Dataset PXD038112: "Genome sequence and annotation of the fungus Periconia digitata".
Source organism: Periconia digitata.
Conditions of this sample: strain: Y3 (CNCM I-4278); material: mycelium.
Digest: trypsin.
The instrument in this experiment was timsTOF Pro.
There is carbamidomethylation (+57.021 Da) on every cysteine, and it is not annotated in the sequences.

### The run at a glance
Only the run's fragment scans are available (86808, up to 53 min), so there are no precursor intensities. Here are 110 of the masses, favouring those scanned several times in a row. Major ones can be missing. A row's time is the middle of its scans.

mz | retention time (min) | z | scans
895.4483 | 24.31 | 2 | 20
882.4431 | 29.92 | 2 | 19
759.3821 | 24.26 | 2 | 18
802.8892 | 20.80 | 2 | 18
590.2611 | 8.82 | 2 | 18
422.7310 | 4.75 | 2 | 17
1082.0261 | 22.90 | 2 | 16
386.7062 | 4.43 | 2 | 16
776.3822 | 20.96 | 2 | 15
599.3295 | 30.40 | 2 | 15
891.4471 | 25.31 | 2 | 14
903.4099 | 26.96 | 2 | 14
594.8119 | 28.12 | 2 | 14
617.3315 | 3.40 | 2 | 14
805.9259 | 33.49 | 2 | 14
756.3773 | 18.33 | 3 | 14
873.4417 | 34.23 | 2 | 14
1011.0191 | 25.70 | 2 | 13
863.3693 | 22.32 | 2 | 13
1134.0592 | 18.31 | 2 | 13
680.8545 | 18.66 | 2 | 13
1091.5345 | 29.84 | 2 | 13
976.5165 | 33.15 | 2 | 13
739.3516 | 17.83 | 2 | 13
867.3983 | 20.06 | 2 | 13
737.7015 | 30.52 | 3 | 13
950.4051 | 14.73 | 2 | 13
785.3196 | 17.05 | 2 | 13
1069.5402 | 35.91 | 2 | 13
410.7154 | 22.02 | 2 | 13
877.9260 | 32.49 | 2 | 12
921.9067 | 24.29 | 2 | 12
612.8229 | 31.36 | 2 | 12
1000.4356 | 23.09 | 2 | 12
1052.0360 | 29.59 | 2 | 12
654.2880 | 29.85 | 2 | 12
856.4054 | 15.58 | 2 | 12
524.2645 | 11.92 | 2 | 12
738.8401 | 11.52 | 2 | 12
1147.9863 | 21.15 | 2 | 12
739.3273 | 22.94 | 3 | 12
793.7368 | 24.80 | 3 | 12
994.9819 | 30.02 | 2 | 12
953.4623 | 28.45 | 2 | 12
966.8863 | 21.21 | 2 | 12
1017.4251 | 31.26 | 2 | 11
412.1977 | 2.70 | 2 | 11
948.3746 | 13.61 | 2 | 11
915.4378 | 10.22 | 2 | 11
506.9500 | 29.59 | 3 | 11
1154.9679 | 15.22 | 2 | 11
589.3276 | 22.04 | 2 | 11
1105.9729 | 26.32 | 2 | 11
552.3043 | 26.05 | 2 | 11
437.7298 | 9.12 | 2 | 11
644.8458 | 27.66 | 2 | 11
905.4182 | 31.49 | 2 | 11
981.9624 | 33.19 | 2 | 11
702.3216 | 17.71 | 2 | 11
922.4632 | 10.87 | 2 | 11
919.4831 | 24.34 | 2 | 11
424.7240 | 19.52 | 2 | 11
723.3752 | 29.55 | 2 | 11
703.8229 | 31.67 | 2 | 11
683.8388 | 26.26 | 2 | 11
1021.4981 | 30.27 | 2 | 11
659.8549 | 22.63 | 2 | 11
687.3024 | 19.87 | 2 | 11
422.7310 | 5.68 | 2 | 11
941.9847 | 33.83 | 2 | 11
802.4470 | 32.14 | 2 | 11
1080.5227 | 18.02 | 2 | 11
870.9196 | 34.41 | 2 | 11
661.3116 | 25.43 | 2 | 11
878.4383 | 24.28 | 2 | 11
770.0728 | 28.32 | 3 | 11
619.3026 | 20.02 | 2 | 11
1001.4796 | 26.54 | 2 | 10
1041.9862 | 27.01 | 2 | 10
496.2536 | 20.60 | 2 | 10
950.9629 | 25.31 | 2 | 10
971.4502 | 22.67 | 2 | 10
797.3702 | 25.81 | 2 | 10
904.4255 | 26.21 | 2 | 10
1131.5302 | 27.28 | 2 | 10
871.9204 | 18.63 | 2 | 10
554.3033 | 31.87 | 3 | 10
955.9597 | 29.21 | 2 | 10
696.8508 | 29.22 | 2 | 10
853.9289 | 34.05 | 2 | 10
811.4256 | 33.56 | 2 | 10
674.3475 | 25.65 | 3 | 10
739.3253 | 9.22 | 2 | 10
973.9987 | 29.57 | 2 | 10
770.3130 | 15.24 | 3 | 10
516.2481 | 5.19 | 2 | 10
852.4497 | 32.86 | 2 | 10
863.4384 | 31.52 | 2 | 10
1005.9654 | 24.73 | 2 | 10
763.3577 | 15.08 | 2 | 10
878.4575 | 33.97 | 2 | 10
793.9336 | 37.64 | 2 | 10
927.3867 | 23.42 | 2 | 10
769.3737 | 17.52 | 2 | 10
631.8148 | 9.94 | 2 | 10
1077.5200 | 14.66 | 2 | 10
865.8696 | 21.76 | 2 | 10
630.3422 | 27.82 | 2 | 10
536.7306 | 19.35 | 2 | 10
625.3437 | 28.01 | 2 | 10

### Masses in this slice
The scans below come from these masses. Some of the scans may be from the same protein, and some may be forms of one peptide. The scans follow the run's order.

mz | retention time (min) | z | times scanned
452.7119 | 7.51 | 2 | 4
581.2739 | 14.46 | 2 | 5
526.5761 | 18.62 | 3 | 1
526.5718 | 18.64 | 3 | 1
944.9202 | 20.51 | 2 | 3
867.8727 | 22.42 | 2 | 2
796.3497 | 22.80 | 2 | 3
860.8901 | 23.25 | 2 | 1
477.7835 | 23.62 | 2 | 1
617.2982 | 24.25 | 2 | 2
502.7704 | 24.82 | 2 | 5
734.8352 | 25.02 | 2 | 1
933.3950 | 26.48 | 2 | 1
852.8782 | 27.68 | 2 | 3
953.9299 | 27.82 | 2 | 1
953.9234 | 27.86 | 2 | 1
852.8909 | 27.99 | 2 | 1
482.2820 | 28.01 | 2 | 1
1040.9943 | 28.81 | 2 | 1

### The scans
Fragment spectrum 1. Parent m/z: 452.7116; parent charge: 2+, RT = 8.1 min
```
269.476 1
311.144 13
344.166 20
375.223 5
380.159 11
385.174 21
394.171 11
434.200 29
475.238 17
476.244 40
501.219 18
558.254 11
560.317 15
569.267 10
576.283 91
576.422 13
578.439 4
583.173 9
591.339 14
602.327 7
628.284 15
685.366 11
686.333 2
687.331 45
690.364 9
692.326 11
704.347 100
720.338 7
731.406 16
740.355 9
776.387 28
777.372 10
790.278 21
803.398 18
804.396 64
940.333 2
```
Peptide matches:
  EAQTGWGR: good
Source protein: FAD-binding FR-type domain-containing protein (PDIGIT_LOCUS5382, A0A9W4XKY4)
Matched peaks: y4+ at 475.238, y5+ at 576.283, y6+ at 704.347, y6-H2O+ at 686.333, y6-NH3+ at 687.331, y6-NH3++ at 344.166

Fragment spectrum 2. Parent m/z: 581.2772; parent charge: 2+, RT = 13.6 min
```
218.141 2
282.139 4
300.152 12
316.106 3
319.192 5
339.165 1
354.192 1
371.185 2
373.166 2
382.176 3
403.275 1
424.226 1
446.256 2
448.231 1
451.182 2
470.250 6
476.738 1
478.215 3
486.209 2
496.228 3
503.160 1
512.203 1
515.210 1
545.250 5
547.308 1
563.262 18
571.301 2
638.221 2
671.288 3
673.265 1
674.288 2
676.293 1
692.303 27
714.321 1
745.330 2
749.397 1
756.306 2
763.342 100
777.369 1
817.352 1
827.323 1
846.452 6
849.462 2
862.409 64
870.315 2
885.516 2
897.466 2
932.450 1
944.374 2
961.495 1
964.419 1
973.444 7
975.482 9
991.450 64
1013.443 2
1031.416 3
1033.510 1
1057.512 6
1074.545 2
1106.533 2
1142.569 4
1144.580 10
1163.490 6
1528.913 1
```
Peptide matches:
  GIEVAEDETAK: firm
Source protein: J domain-containing protein (PDIGIT_LOCUS5128, A0A9W4UAI9)
Matched peaks: y3+ at 319.192, y4+ at 448.231, y5+ at 563.262, y5++ at 282.139, y6+ at 692.303, y7+ at 763.342, y7++ at 382.176, y8+ at 862.409, y9+ at 991.450, y9++ at 496.228, b3+ at 300.152, b5+ at 470.250, b7+ at 714.321, y5-H2O+ at 545.250, y6-H2O+ at 674.288, y7-H2O+ at 745.330, y7-H2O++ at 373.166, y9-H2O+ at 973.444

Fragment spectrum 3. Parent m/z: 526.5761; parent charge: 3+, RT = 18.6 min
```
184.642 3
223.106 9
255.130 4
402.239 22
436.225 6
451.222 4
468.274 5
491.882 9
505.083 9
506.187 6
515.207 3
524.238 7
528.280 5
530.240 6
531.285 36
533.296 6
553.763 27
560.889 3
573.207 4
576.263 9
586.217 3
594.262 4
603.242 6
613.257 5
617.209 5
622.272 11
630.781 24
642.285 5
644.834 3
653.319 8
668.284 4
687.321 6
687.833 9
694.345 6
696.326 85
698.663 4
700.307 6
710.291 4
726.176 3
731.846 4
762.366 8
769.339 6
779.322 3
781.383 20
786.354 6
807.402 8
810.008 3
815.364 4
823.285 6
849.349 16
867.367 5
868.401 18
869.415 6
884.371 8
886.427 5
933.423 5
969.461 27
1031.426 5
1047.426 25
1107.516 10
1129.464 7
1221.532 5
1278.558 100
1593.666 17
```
Peptide matches:
  DALGDHTSSYEGLGR: firm
Source protein: Magnesium transporter (PDIGIT_LOCUS1390, A0A9W4U2S4)
Matched peaks: y4+ at 402.239, y5+ at 531.285, y6+ at 694.345, y7+ at 781.383, y8+ at 868.401, y9+ at 969.461, y10++ at 553.763, y11+ at 1221.532, y12+ at 1278.558, y13++ at 696.326, y14++ at 731.846, b7+ at 710.291, b9+ at 884.371, b10+ at 1047.426, y12-H2O++ at 630.781, y13-H2O++ at 687.321, b8-H2O+ at 779.322, b10-H2O++ at 515.207

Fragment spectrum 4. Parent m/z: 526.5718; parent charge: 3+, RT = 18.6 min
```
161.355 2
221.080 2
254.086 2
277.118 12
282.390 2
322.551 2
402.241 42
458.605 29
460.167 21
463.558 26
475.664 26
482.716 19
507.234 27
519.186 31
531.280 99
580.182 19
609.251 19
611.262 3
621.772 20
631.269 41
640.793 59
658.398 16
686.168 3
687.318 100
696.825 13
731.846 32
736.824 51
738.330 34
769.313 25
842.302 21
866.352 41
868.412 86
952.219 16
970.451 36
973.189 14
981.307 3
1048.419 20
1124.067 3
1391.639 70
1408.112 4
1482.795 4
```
Same precursor as scan 3 and at about the same time. Recurring here: scan 3's y4+, y5+, y8+ and y14++.
Peptide matches:
  DALGDHTSSYEGLGR: good
Source protein: Magnesium transporter (PDIGIT_LOCUS1390, A0A9W4U2S4)
Matched peaks: y4+ at 402.241, y5+ at 531.280, y8+ at 868.412, y11++ at 611.262, y13+ at 1391.639, y14++ at 731.846, b6+ at 609.251, y12-NH3++ at 631.269, y13-H2O++ at 687.318, b9-H2O+ at 866.352

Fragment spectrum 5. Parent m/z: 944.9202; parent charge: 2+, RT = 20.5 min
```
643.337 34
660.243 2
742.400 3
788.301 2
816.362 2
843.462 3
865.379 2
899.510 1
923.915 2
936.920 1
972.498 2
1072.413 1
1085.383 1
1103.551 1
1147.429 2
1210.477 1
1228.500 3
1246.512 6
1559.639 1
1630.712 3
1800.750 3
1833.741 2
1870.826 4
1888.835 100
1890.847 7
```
Peptide matches:
  ESEGEQQEETVPEELR: good
Source protein: UBC core domain-containing protein (PDIGIT_LOCUS5377, A0A9W4UAH3)
Matched peaks: y5+ at 643.337, y6+ at 742.400, y7+ at 843.462, y8+ at 972.498, b6+ at 660.243, b7+ at 788.301, b10+ at 1147.429, b11+ at 1246.512, b11-H2O+ at 1228.500, p+ at 1888.835

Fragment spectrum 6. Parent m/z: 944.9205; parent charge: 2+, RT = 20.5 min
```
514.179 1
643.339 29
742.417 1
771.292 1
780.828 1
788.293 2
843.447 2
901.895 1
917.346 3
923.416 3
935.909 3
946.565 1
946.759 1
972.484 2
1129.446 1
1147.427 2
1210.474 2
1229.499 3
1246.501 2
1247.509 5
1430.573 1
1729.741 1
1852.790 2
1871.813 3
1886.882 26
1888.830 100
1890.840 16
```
Same precursor as scan 5 and at about the same time. The peaks in common include that scan's b7+, b10+, b11+, y5+, y6+, y7+ and y8+.
Peptide matches:
  ESEGEQQEETVPEELR: good
Source protein: UBC core domain-containing protein (PDIGIT_LOCUS5377, A0A9W4UAH3)
Matched peaks: y5+ at 643.339, y6+ at 742.417, y7+ at 843.447, y8+ at 972.484, b7+ at 788.293, b8+ at 917.346, b10+ at 1147.427, b11+ at 1246.501, b5-H2O+ at 514.179, b7-NH3+ at 771.292, b10-H2O+ at 1129.446, b11-NH3+ at 1229.499, p-H2O++ at 935.909, p+ at 1888.830

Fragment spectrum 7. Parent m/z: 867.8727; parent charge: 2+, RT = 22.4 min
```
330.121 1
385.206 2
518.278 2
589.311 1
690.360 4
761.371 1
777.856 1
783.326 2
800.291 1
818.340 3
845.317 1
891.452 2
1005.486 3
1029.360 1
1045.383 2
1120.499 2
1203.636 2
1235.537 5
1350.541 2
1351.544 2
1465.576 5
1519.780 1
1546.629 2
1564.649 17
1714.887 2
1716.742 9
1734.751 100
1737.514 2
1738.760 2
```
Peptide matches:
  VAVDDDDDAETALEEK: firm
Source protein: Azaphilone pigments biosynthesis cluster protein L N-terminal domain-containing protein (PDIGIT_LOCUS9347, A0A9W4UL55)
Matched peaks: y4+ at 518.278, y5+ at 589.311, y6+ at 690.360, y9+ at 1005.486, y10+ at 1120.499, y11+ at 1235.537, y12+ at 1350.541, y13+ at 1465.576, y14+ at 1564.649, y15++ at 818.340, b4+ at 385.206, b8+ at 845.317, b10+ at 1045.383, y14-H2O+ at 1546.629, p+ at 1734.751, y12+ M+1 at 1351.544

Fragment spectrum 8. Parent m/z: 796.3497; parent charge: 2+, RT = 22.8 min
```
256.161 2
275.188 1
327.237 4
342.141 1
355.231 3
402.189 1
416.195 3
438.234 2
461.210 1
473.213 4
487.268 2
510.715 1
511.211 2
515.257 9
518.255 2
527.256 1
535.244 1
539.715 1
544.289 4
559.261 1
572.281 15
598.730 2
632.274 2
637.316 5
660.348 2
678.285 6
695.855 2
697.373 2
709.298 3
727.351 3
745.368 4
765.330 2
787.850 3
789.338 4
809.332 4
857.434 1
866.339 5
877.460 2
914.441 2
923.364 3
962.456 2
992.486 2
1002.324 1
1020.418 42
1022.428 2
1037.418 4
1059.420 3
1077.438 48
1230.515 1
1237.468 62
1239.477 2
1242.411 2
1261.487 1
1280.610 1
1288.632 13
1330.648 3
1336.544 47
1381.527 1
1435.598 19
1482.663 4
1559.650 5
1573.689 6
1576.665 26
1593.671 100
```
Peptide matches:
  GVVVCGPGGMCDEVR: firm
Source protein: FAD-binding FR-type domain-containing protein (PDIGIT_LOCUS5382, A0A9W4XKY4)
Matched peaks: y4+ at 518.255, y5+ at 678.285, y6+ at 809.332, y7+ at 866.339, y8+ at 923.364, y9+ at 1020.418, y9++ at 510.715, y10+ at 1077.438, y11+ at 1237.468, y12+ at 1336.544, y13+ at 1435.598, b3+ at 256.161, b4+ at 355.231, b5+ at 515.257, b6+ at 572.281, y10-H2O+ at 1059.420, y13-H2O++ at 709.298, a4+ at 327.237, a5+ at 487.268, a6+ at 544.289, p-NH3++ at 787.850, internal-VVCG at 416.195

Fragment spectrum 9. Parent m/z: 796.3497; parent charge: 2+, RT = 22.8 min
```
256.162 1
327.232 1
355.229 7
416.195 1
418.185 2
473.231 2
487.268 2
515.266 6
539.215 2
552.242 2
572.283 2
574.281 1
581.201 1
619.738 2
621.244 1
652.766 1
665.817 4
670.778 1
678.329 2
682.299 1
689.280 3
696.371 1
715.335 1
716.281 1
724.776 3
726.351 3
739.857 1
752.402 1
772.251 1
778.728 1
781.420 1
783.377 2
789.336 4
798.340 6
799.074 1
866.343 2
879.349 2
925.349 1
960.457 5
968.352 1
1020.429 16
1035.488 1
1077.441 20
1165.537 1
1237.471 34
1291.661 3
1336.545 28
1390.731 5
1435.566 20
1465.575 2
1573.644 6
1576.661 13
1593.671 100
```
The same precursor as scan 8 and at about the same time. Recurring here: scan 8's b4+, b5+, b6+, y7+, y9+, y10+, y11+ and y12+.
Peptide matches:
  GVVVCGPGGMCDEVR: good
Source protein: FAD-binding FR-type domain-containing protein (PDIGIT_LOCUS5382, A0A9W4XKY4)
Matched peaks: y7+ at 866.343, y9+ at 1020.429, y10+ at 1077.441, y10++ at 539.215, y11+ at 1237.471, y12+ at 1336.545, b3+ at 256.162, b4+ at 355.229, b5+ at 515.266, b6+ at 572.283, b8+ at 726.351, b9+ at 783.377, a5+ at 487.268, internal-VVCG at 416.195

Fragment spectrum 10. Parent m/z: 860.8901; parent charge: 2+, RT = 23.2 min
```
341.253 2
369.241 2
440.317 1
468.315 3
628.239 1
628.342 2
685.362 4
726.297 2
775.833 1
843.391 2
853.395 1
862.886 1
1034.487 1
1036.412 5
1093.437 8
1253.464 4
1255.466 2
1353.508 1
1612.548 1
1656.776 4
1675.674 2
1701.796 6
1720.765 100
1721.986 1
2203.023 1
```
Peptide matches:
  IGVVVCGPGGM[+15.9949]CDEVR: good
Source protein: FAD-binding FR-type domain-containing protein (PDIGIT_LOCUS5382, A0A9W4XKY4)
Matched peaks: y9+ at 1036.412, y10+ at 1093.437, y11+ at 1253.464, y13++ at 726.297, y14++ at 775.833, b4+ at 369.241, b5+ at 468.315, b6+ at 628.342, b7+ at 685.362, a4+ at 341.253, a5+ at 440.317, p+ at 1720.765

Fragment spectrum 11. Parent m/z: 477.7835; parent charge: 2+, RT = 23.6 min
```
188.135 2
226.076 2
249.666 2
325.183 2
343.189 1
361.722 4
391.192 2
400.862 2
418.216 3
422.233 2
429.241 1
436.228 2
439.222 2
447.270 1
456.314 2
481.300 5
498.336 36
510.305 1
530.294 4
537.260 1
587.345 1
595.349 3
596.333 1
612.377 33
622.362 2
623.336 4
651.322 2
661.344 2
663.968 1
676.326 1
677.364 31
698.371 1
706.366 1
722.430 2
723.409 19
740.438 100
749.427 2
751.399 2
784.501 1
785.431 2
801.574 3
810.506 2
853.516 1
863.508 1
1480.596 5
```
Peptide matches:
  TLQNPLLR: good
Source protein: J domain-containing protein (PDIGIT_LOCUS5128, A0A9W4UAI9)
Matched peaks: y4+ at 498.336, y5+ at 612.377, y6+ at 740.438, y7+ at 853.516, y5-NH3+ at 595.349, y6-NH3+ at 723.409, b3-H2O+ at 325.183, b4-H2O+ at 439.222, b5-NH3+ at 537.260

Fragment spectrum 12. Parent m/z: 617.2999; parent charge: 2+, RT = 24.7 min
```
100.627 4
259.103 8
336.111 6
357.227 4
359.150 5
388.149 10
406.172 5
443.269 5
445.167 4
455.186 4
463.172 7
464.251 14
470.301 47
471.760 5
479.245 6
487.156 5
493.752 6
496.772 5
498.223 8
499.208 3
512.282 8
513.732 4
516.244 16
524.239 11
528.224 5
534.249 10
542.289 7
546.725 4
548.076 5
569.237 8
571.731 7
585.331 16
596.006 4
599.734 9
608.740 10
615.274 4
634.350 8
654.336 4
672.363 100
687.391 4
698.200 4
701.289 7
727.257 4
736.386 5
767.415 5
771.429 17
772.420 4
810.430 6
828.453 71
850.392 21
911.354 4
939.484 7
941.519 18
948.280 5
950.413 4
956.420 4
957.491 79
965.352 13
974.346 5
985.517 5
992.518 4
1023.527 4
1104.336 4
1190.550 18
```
Peptide matches:
  EFEGVSDPVVR: firm
Source protein: Magnesium transporter (PDIGIT_LOCUS1390, A0A9W4U2S4)
Matched peaks: y4+ at 470.301, y5+ at 585.331, y6+ at 672.363, y7+ at 771.429, y8+ at 828.453, y9+ at 957.491, y9++ at 479.245, b4+ at 463.172, y8-H2O+ at 810.430, y9-H2O+ at 939.484, b2-H2O+ at 259.103, b3-H2O+ at 388.149, b4-H2O+ at 445.167, internal-GVSD at 359.150

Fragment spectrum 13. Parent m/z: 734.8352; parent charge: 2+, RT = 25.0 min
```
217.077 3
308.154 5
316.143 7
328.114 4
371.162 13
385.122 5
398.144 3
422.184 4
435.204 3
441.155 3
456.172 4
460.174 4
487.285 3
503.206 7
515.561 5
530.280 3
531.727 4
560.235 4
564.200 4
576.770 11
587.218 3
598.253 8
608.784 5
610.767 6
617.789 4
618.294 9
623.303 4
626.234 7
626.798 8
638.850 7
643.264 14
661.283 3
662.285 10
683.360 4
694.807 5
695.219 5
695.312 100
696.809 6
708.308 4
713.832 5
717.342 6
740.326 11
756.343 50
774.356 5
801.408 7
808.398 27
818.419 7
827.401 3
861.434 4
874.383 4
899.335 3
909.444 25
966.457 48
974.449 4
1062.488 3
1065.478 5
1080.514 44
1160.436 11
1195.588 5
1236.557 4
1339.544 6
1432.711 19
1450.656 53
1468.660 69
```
Peptide matches:
  DTTANGTLPYEMR: firm
Source protein: Magnesium transporter (PDIGIT_LOCUS1390, A0A9W4U2S4)
Matched peaks: y3+ at 435.204, y4+ at 598.253, y5+ at 695.312, y6+ at 808.398, y7+ at 909.444, y8+ at 966.457, y9+ at 1080.514, y11++ at 626.798, b2+ at 217.077, b5+ at 503.206, b6+ at 560.235, b7+ at 661.283, b8+ at 774.356, y9-H2O+ at 1062.488, y11-H2O++ at 617.789, y11-NH3++ at 618.294, b7-H2O+ at 643.264, b8-H2O+ at 756.343, p+ at 1468.660

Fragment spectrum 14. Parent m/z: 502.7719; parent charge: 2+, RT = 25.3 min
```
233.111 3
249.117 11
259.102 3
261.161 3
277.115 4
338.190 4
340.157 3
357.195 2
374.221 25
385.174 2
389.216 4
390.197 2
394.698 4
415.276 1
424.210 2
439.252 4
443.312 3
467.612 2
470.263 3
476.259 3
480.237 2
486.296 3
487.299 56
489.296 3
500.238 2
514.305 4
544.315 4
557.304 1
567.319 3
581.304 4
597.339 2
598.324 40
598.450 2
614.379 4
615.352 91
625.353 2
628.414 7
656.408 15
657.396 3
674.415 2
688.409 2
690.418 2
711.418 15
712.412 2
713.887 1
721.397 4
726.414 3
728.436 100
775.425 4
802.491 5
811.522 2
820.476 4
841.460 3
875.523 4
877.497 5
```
Peptide matches:
  EFLQLQAR: firm
Source protein: J domain-containing protein (PDIGIT_LOCUS5128, A0A9W4UAI9)
Matched peaks: y3+ at 374.221, y4+ at 487.299, y5+ at 615.352, y6+ at 728.436, y7+ at 875.523, b2+ at 277.115, b3+ at 390.197, y3-NH3+ at 357.195, y4-NH3+ at 470.263, y5-NH3+ at 598.324, y6-NH3+ at 711.418, b2-H2O+ at 259.102, b4-H2O+ at 500.238, a2+ at 249.117, internal-FLQ at 389.216

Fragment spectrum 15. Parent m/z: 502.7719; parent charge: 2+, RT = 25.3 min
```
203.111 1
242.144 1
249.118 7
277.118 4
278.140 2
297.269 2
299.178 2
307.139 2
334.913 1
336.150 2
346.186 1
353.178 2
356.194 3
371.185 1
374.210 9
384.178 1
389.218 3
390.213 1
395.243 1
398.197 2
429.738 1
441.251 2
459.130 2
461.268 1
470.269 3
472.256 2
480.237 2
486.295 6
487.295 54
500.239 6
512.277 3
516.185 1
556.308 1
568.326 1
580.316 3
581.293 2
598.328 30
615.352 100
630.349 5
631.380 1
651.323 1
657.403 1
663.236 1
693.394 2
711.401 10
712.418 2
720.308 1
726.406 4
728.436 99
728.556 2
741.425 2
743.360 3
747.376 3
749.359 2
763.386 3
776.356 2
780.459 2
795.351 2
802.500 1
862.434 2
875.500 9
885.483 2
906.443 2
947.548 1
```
The same precursor as scan 14 and at about the same time. Shared peaks include scan 14's b2+, y4+, y5+ and y6+.
Peptide matches:
  EFLQLQAR: firm
Source protein: J domain-containing protein (PDIGIT_LOCUS5128, A0A9W4UAI9)
Matched peaks: y3+ at 374.210, y4+ at 487.295, y5+ at 615.352, y6+ at 728.436, y7+ at 875.500, b2+ at 277.118, y4-NH3+ at 470.269, y5-NH3+ at 598.328, y6-NH3+ at 711.401, y7-NH3++ at 429.738, a2+ at 249.118, internal-FLQ at 389.218

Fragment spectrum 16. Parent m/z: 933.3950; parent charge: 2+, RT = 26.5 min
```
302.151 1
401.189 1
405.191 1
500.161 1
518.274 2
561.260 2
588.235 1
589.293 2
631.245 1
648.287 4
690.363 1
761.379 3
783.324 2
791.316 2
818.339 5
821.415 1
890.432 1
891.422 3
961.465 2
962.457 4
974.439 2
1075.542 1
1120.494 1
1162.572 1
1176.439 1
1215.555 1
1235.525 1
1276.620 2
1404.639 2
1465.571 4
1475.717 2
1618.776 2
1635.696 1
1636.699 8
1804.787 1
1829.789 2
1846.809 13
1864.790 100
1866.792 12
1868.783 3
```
Compared with scan 7, the neutral mass is about 131.04 Da heavier. Shared peaks include that scan's y4+, y6+, y10+, y11+, y13+ and y15++. Moved by the same mass: scan 7's b10+ to 1176.439 (b11+ here).
Peptide matches:
  MVAVDDDDDAETALEEK: good
Source protein: Azaphilone pigments biosynthesis cluster protein L N-terminal domain-containing protein (PDIGIT_LOCUS9347, A0A9W4UL55)
Matched peaks: y3+ at 405.191, y4+ at 518.274, y6+ at 690.363, y8+ at 890.432, y10+ at 1120.494, y11+ at 1235.525, y13+ at 1465.571, y15+ at 1635.696, y15++ at 818.339, b3+ at 302.151, b11+ at 1176.439
Another precursor seems to contribute: MDAAAQNSLAELSEEQR (2+, m/z 931.93): y4+ at 561.260, y5+ at 648.287, y6+ at 761.379, b12+ at 1215.555

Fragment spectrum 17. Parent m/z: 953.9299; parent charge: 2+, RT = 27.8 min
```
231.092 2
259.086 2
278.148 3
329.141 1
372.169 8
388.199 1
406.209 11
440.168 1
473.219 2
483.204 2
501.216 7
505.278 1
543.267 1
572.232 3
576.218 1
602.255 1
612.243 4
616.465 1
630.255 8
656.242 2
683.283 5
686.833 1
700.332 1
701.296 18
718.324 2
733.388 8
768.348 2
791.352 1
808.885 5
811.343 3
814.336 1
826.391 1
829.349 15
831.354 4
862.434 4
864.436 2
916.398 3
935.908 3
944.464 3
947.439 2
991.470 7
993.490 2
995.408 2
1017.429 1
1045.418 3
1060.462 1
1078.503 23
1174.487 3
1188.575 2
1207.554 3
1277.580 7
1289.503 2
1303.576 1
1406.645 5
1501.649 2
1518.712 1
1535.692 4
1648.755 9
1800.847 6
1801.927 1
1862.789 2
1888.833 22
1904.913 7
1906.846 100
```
Peptide matches:
  EEIEEAQSEEDLVQMK: firm
Source protein: J domain-containing protein (PDIGIT_LOCUS5128, A0A9W4UAI9)
Matched peaks: y2+ at 278.148, y3+ at 406.209, y4+ at 505.278, y6+ at 733.388, y7+ at 862.434, y8+ at 991.470, y9+ at 1078.503, y11+ at 1277.580, y12+ at 1406.645, y13+ at 1535.692, y13++ at 768.348, y14+ at 1648.755, b4+ at 501.216, b5+ at 630.255, b6+ at 701.296, b7+ at 829.349, b8+ at 916.398, b9+ at 1045.418, b10+ at 1174.487, b11+ at 1289.503, b13+ at 1501.649, y3-H2O+ at 388.199, y10-H2O+ at 1188.575, b4-H2O+ at 483.204, b5-H2O+ at 612.243, b6-H2O+ at 683.283, b7-H2O+ at 811.343, a4+ at 473.219, a9+ at 1017.429, p+ at 1906.846

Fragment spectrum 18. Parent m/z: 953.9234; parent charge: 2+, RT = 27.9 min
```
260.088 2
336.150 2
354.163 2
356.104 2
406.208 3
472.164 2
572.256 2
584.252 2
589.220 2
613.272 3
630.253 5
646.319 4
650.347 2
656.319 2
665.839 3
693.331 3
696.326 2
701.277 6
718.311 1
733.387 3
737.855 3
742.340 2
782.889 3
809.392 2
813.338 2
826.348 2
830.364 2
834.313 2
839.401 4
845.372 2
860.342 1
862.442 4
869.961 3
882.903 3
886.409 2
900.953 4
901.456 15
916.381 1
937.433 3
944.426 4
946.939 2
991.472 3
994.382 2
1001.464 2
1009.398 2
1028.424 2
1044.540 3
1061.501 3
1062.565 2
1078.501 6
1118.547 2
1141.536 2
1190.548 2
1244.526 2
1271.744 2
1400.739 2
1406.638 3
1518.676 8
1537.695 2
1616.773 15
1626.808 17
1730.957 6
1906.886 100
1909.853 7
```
Same precursor as scan 17 and at about the same time. Recurring here: scan 17's b5+, b8+, y3+, y6+, y8+, y9+ and y12+.
Peptide matches:
  EEIEEAQSEEDLVQMK: good
Source protein: J domain-containing protein (PDIGIT_LOCUS5128, A0A9W4UAI9)
Matched peaks: y3+ at 406.208, y6+ at 733.387, y8+ at 991.472, y9+ at 1078.501, y12+ at 1406.638, b5+ at 630.253, b8+ at 916.381, b3-H2O+ at 354.163

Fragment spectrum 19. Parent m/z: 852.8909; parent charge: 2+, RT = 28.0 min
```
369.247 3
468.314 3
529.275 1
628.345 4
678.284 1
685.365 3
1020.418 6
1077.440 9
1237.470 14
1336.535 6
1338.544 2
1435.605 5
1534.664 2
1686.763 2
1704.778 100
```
Against scan 10, the neutral mass is about 16.00 Da lighter. The peaks in common include that scan's b4+, b5+, b6+ and b7+. Moved by the same mass: that scan's y9+ to 1020.418, y10+ to 1077.440, y11+ to 1237.470.
Peptide matches:
  IGVVVCGPGGMCDEVR: good
Source protein: FAD-binding FR-type domain-containing protein (PDIGIT_LOCUS5382, A0A9W4XKY4)
Matched peaks: y5+ at 678.284, y9+ at 1020.418, y10+ at 1077.440, y11+ at 1237.470, y12+ at 1336.535, y13+ at 1435.605, y14+ at 1534.664, b4+ at 369.247, b5+ at 468.314, b6+ at 628.345, b7+ at 685.365, p+ at 1704.778

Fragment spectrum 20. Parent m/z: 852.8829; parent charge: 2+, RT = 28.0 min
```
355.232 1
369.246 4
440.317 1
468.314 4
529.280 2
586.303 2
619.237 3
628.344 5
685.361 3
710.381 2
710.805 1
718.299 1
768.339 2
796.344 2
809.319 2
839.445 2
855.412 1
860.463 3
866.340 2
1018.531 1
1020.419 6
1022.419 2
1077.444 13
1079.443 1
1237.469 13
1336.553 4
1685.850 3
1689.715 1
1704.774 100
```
Same precursor as scan 19 and at about the same time. Recurring here: that scan's b4+, b5+, b6+, b7+, y9+, y10+, y11+ and y12+.
Peptide matches:
  IGVVVCGPGGMCDEVR: firm
Source protein: FAD-binding FR-type domain-containing protein (PDIGIT_LOCUS5382, A0A9W4XKY4)
Matched peaks: y6+ at 809.319, y7+ at 866.340, y9+ at 1020.419, y10+ at 1077.444, y11+ at 1237.469, y11++ at 619.237, y12+ at 1336.553, y13++ at 718.299, y15++ at 796.344, b4+ at 369.246, b5+ at 468.314, b6+ at 628.344, b7+ at 685.361, b9+ at 839.445, a5+ at 440.317, p+ at 1704.774, internal-GVVV at 355.232

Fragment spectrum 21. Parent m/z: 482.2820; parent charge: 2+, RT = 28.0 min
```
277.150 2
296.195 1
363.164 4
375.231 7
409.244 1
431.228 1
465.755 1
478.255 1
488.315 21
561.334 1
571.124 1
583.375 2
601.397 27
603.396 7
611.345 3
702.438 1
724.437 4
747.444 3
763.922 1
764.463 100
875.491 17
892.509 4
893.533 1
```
Peptide matches:
  AQYLLSLR: firm
Source protein: J domain-containing protein (PDIGIT_LOCUS5128, A0A9W4UAI9)
Matched peaks: y3+ at 375.231, y4+ at 488.315, y5+ at 601.397, y6+ at 764.463, y7+ at 892.509, b3+ at 363.164, y6-NH3+ at 747.444, y7-NH3+ at 875.491, internal-YL at 277.150

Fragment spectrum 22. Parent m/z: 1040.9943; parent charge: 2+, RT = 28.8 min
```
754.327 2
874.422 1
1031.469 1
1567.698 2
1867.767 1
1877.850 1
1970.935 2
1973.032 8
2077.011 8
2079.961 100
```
Peptide matches:
  VGDGAYGGTSPLMDANGVGVSR at M+1: speculative
  VGDGAYGGTSPLMDAN[+0.9840]GVGVSR: speculative
Source protein: Magnesium transporter (PDIGIT_LOCUS1390, A0A9W4U2S4), if the peptide is right
Matched peaks, assuming the first: y9+ at 874.422, p-H2O++ at 1031.469

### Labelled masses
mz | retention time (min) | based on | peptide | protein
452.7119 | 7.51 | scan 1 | EAQTGWGR | FAD-binding FR-type domain-containing protein (A0A9W4XKY4)
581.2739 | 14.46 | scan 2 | GIEVAEDETAK | J domain-containing protein (A0A9W4UAI9)
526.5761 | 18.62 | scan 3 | DALGDHTSSYEGLGR | Magnesium transporter (A0A9W4U2S4)
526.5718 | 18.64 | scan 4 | DALGDHTSSYEGLGR | Magnesium transporter (A0A9W4U2S4)
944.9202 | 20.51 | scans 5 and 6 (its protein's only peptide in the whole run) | ESEGEQQEETVPEELR | UBC core domain-containing protein (A0A9W4UAH3) (rests on one peptide)
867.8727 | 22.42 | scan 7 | VAVDDDDDAETALEEK | Azaphilone pigments biosynthesis cluster protein L N-terminal domain-containing protein (A0A9W4UL55)
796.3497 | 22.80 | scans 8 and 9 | GVVVCGPGGMCDEVR | FAD-binding FR-type domain-containing protein (A0A9W4XKY4)
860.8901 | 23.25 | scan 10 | IGVVVCGPGGM[+15.9949]CDEVR | FAD-binding FR-type domain-containing protein (A0A9W4XKY4)
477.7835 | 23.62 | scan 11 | TLQNPLLR | J domain-containing protein (A0A9W4UAI9)
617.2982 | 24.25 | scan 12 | EFEGVSDPVVR | Magnesium transporter (A0A9W4U2S4)
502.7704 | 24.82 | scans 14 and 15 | EFLQLQAR | J domain-containing protein (A0A9W4UAI9)
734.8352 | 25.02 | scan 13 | DTTANGTLPYEMR | Magnesium transporter (A0A9W4U2S4)
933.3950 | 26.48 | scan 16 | MVAVDDDDDAETALEEK | Azaphilone pigments biosynthesis cluster protein L N-terminal domain-containing protein (A0A9W4UL55)
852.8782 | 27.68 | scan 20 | IGVVVCGPGGMCDEVR | FAD-binding FR-type domain-containing protein (A0A9W4XKY4)
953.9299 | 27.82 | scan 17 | EEIEEAQSEEDLVQMK | J domain-containing protein (A0A9W4UAI9)
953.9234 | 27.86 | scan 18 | EEIEEAQSEEDLVQMK | J domain-containing protein (A0A9W4UAI9)
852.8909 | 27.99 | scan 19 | IGVVVCGPGGMCDEVR | FAD-binding FR-type domain-containing protein (A0A9W4XKY4)
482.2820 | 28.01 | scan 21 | AQYLLSLR | J domain-containing protein (A0A9W4UAI9)
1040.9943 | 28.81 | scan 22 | VGDGAYGGTSPLMDANGVGVSR at M+1 (only a guess) | Magnesium transporter (A0A9W4U2S4), if the peptide is right

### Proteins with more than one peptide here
- Scans 1, 8, 9, 10, 19 and 20: 3 peptides of FAD-binding FR-type domain-containing protein (PDIGIT_LOCUS5382, A0A9W4XKY4). These scans cover residues 647-670 of its 693 residues.
- Scans 2, 11, 14, 15, 17, 18 and 21: 5 peptides of J domain-containing protein (PDIGIT_LOCUS5128, A0A9W4UAI9). These scans cover residues 88-95, 122-148 and 163-178 of its 234 residues.
- Scans 3, 4, 12 and 13: 3 peptides of Magnesium transporter (PDIGIT_LOCUS1390, A0A9W4U2S4). These scans cover residues 154-168, 275-287 and 303-313 of its 580 residues. Scan 22 may belong here too.
- Scans 7 and 16: 2 peptides of Azaphilone pigments biosynthesis cluster protein L N-terminal domain-containing protein (PDIGIT_LOCUS9347, A0A9W4UL55). These scans cover residues 170-186 of its 265 residues.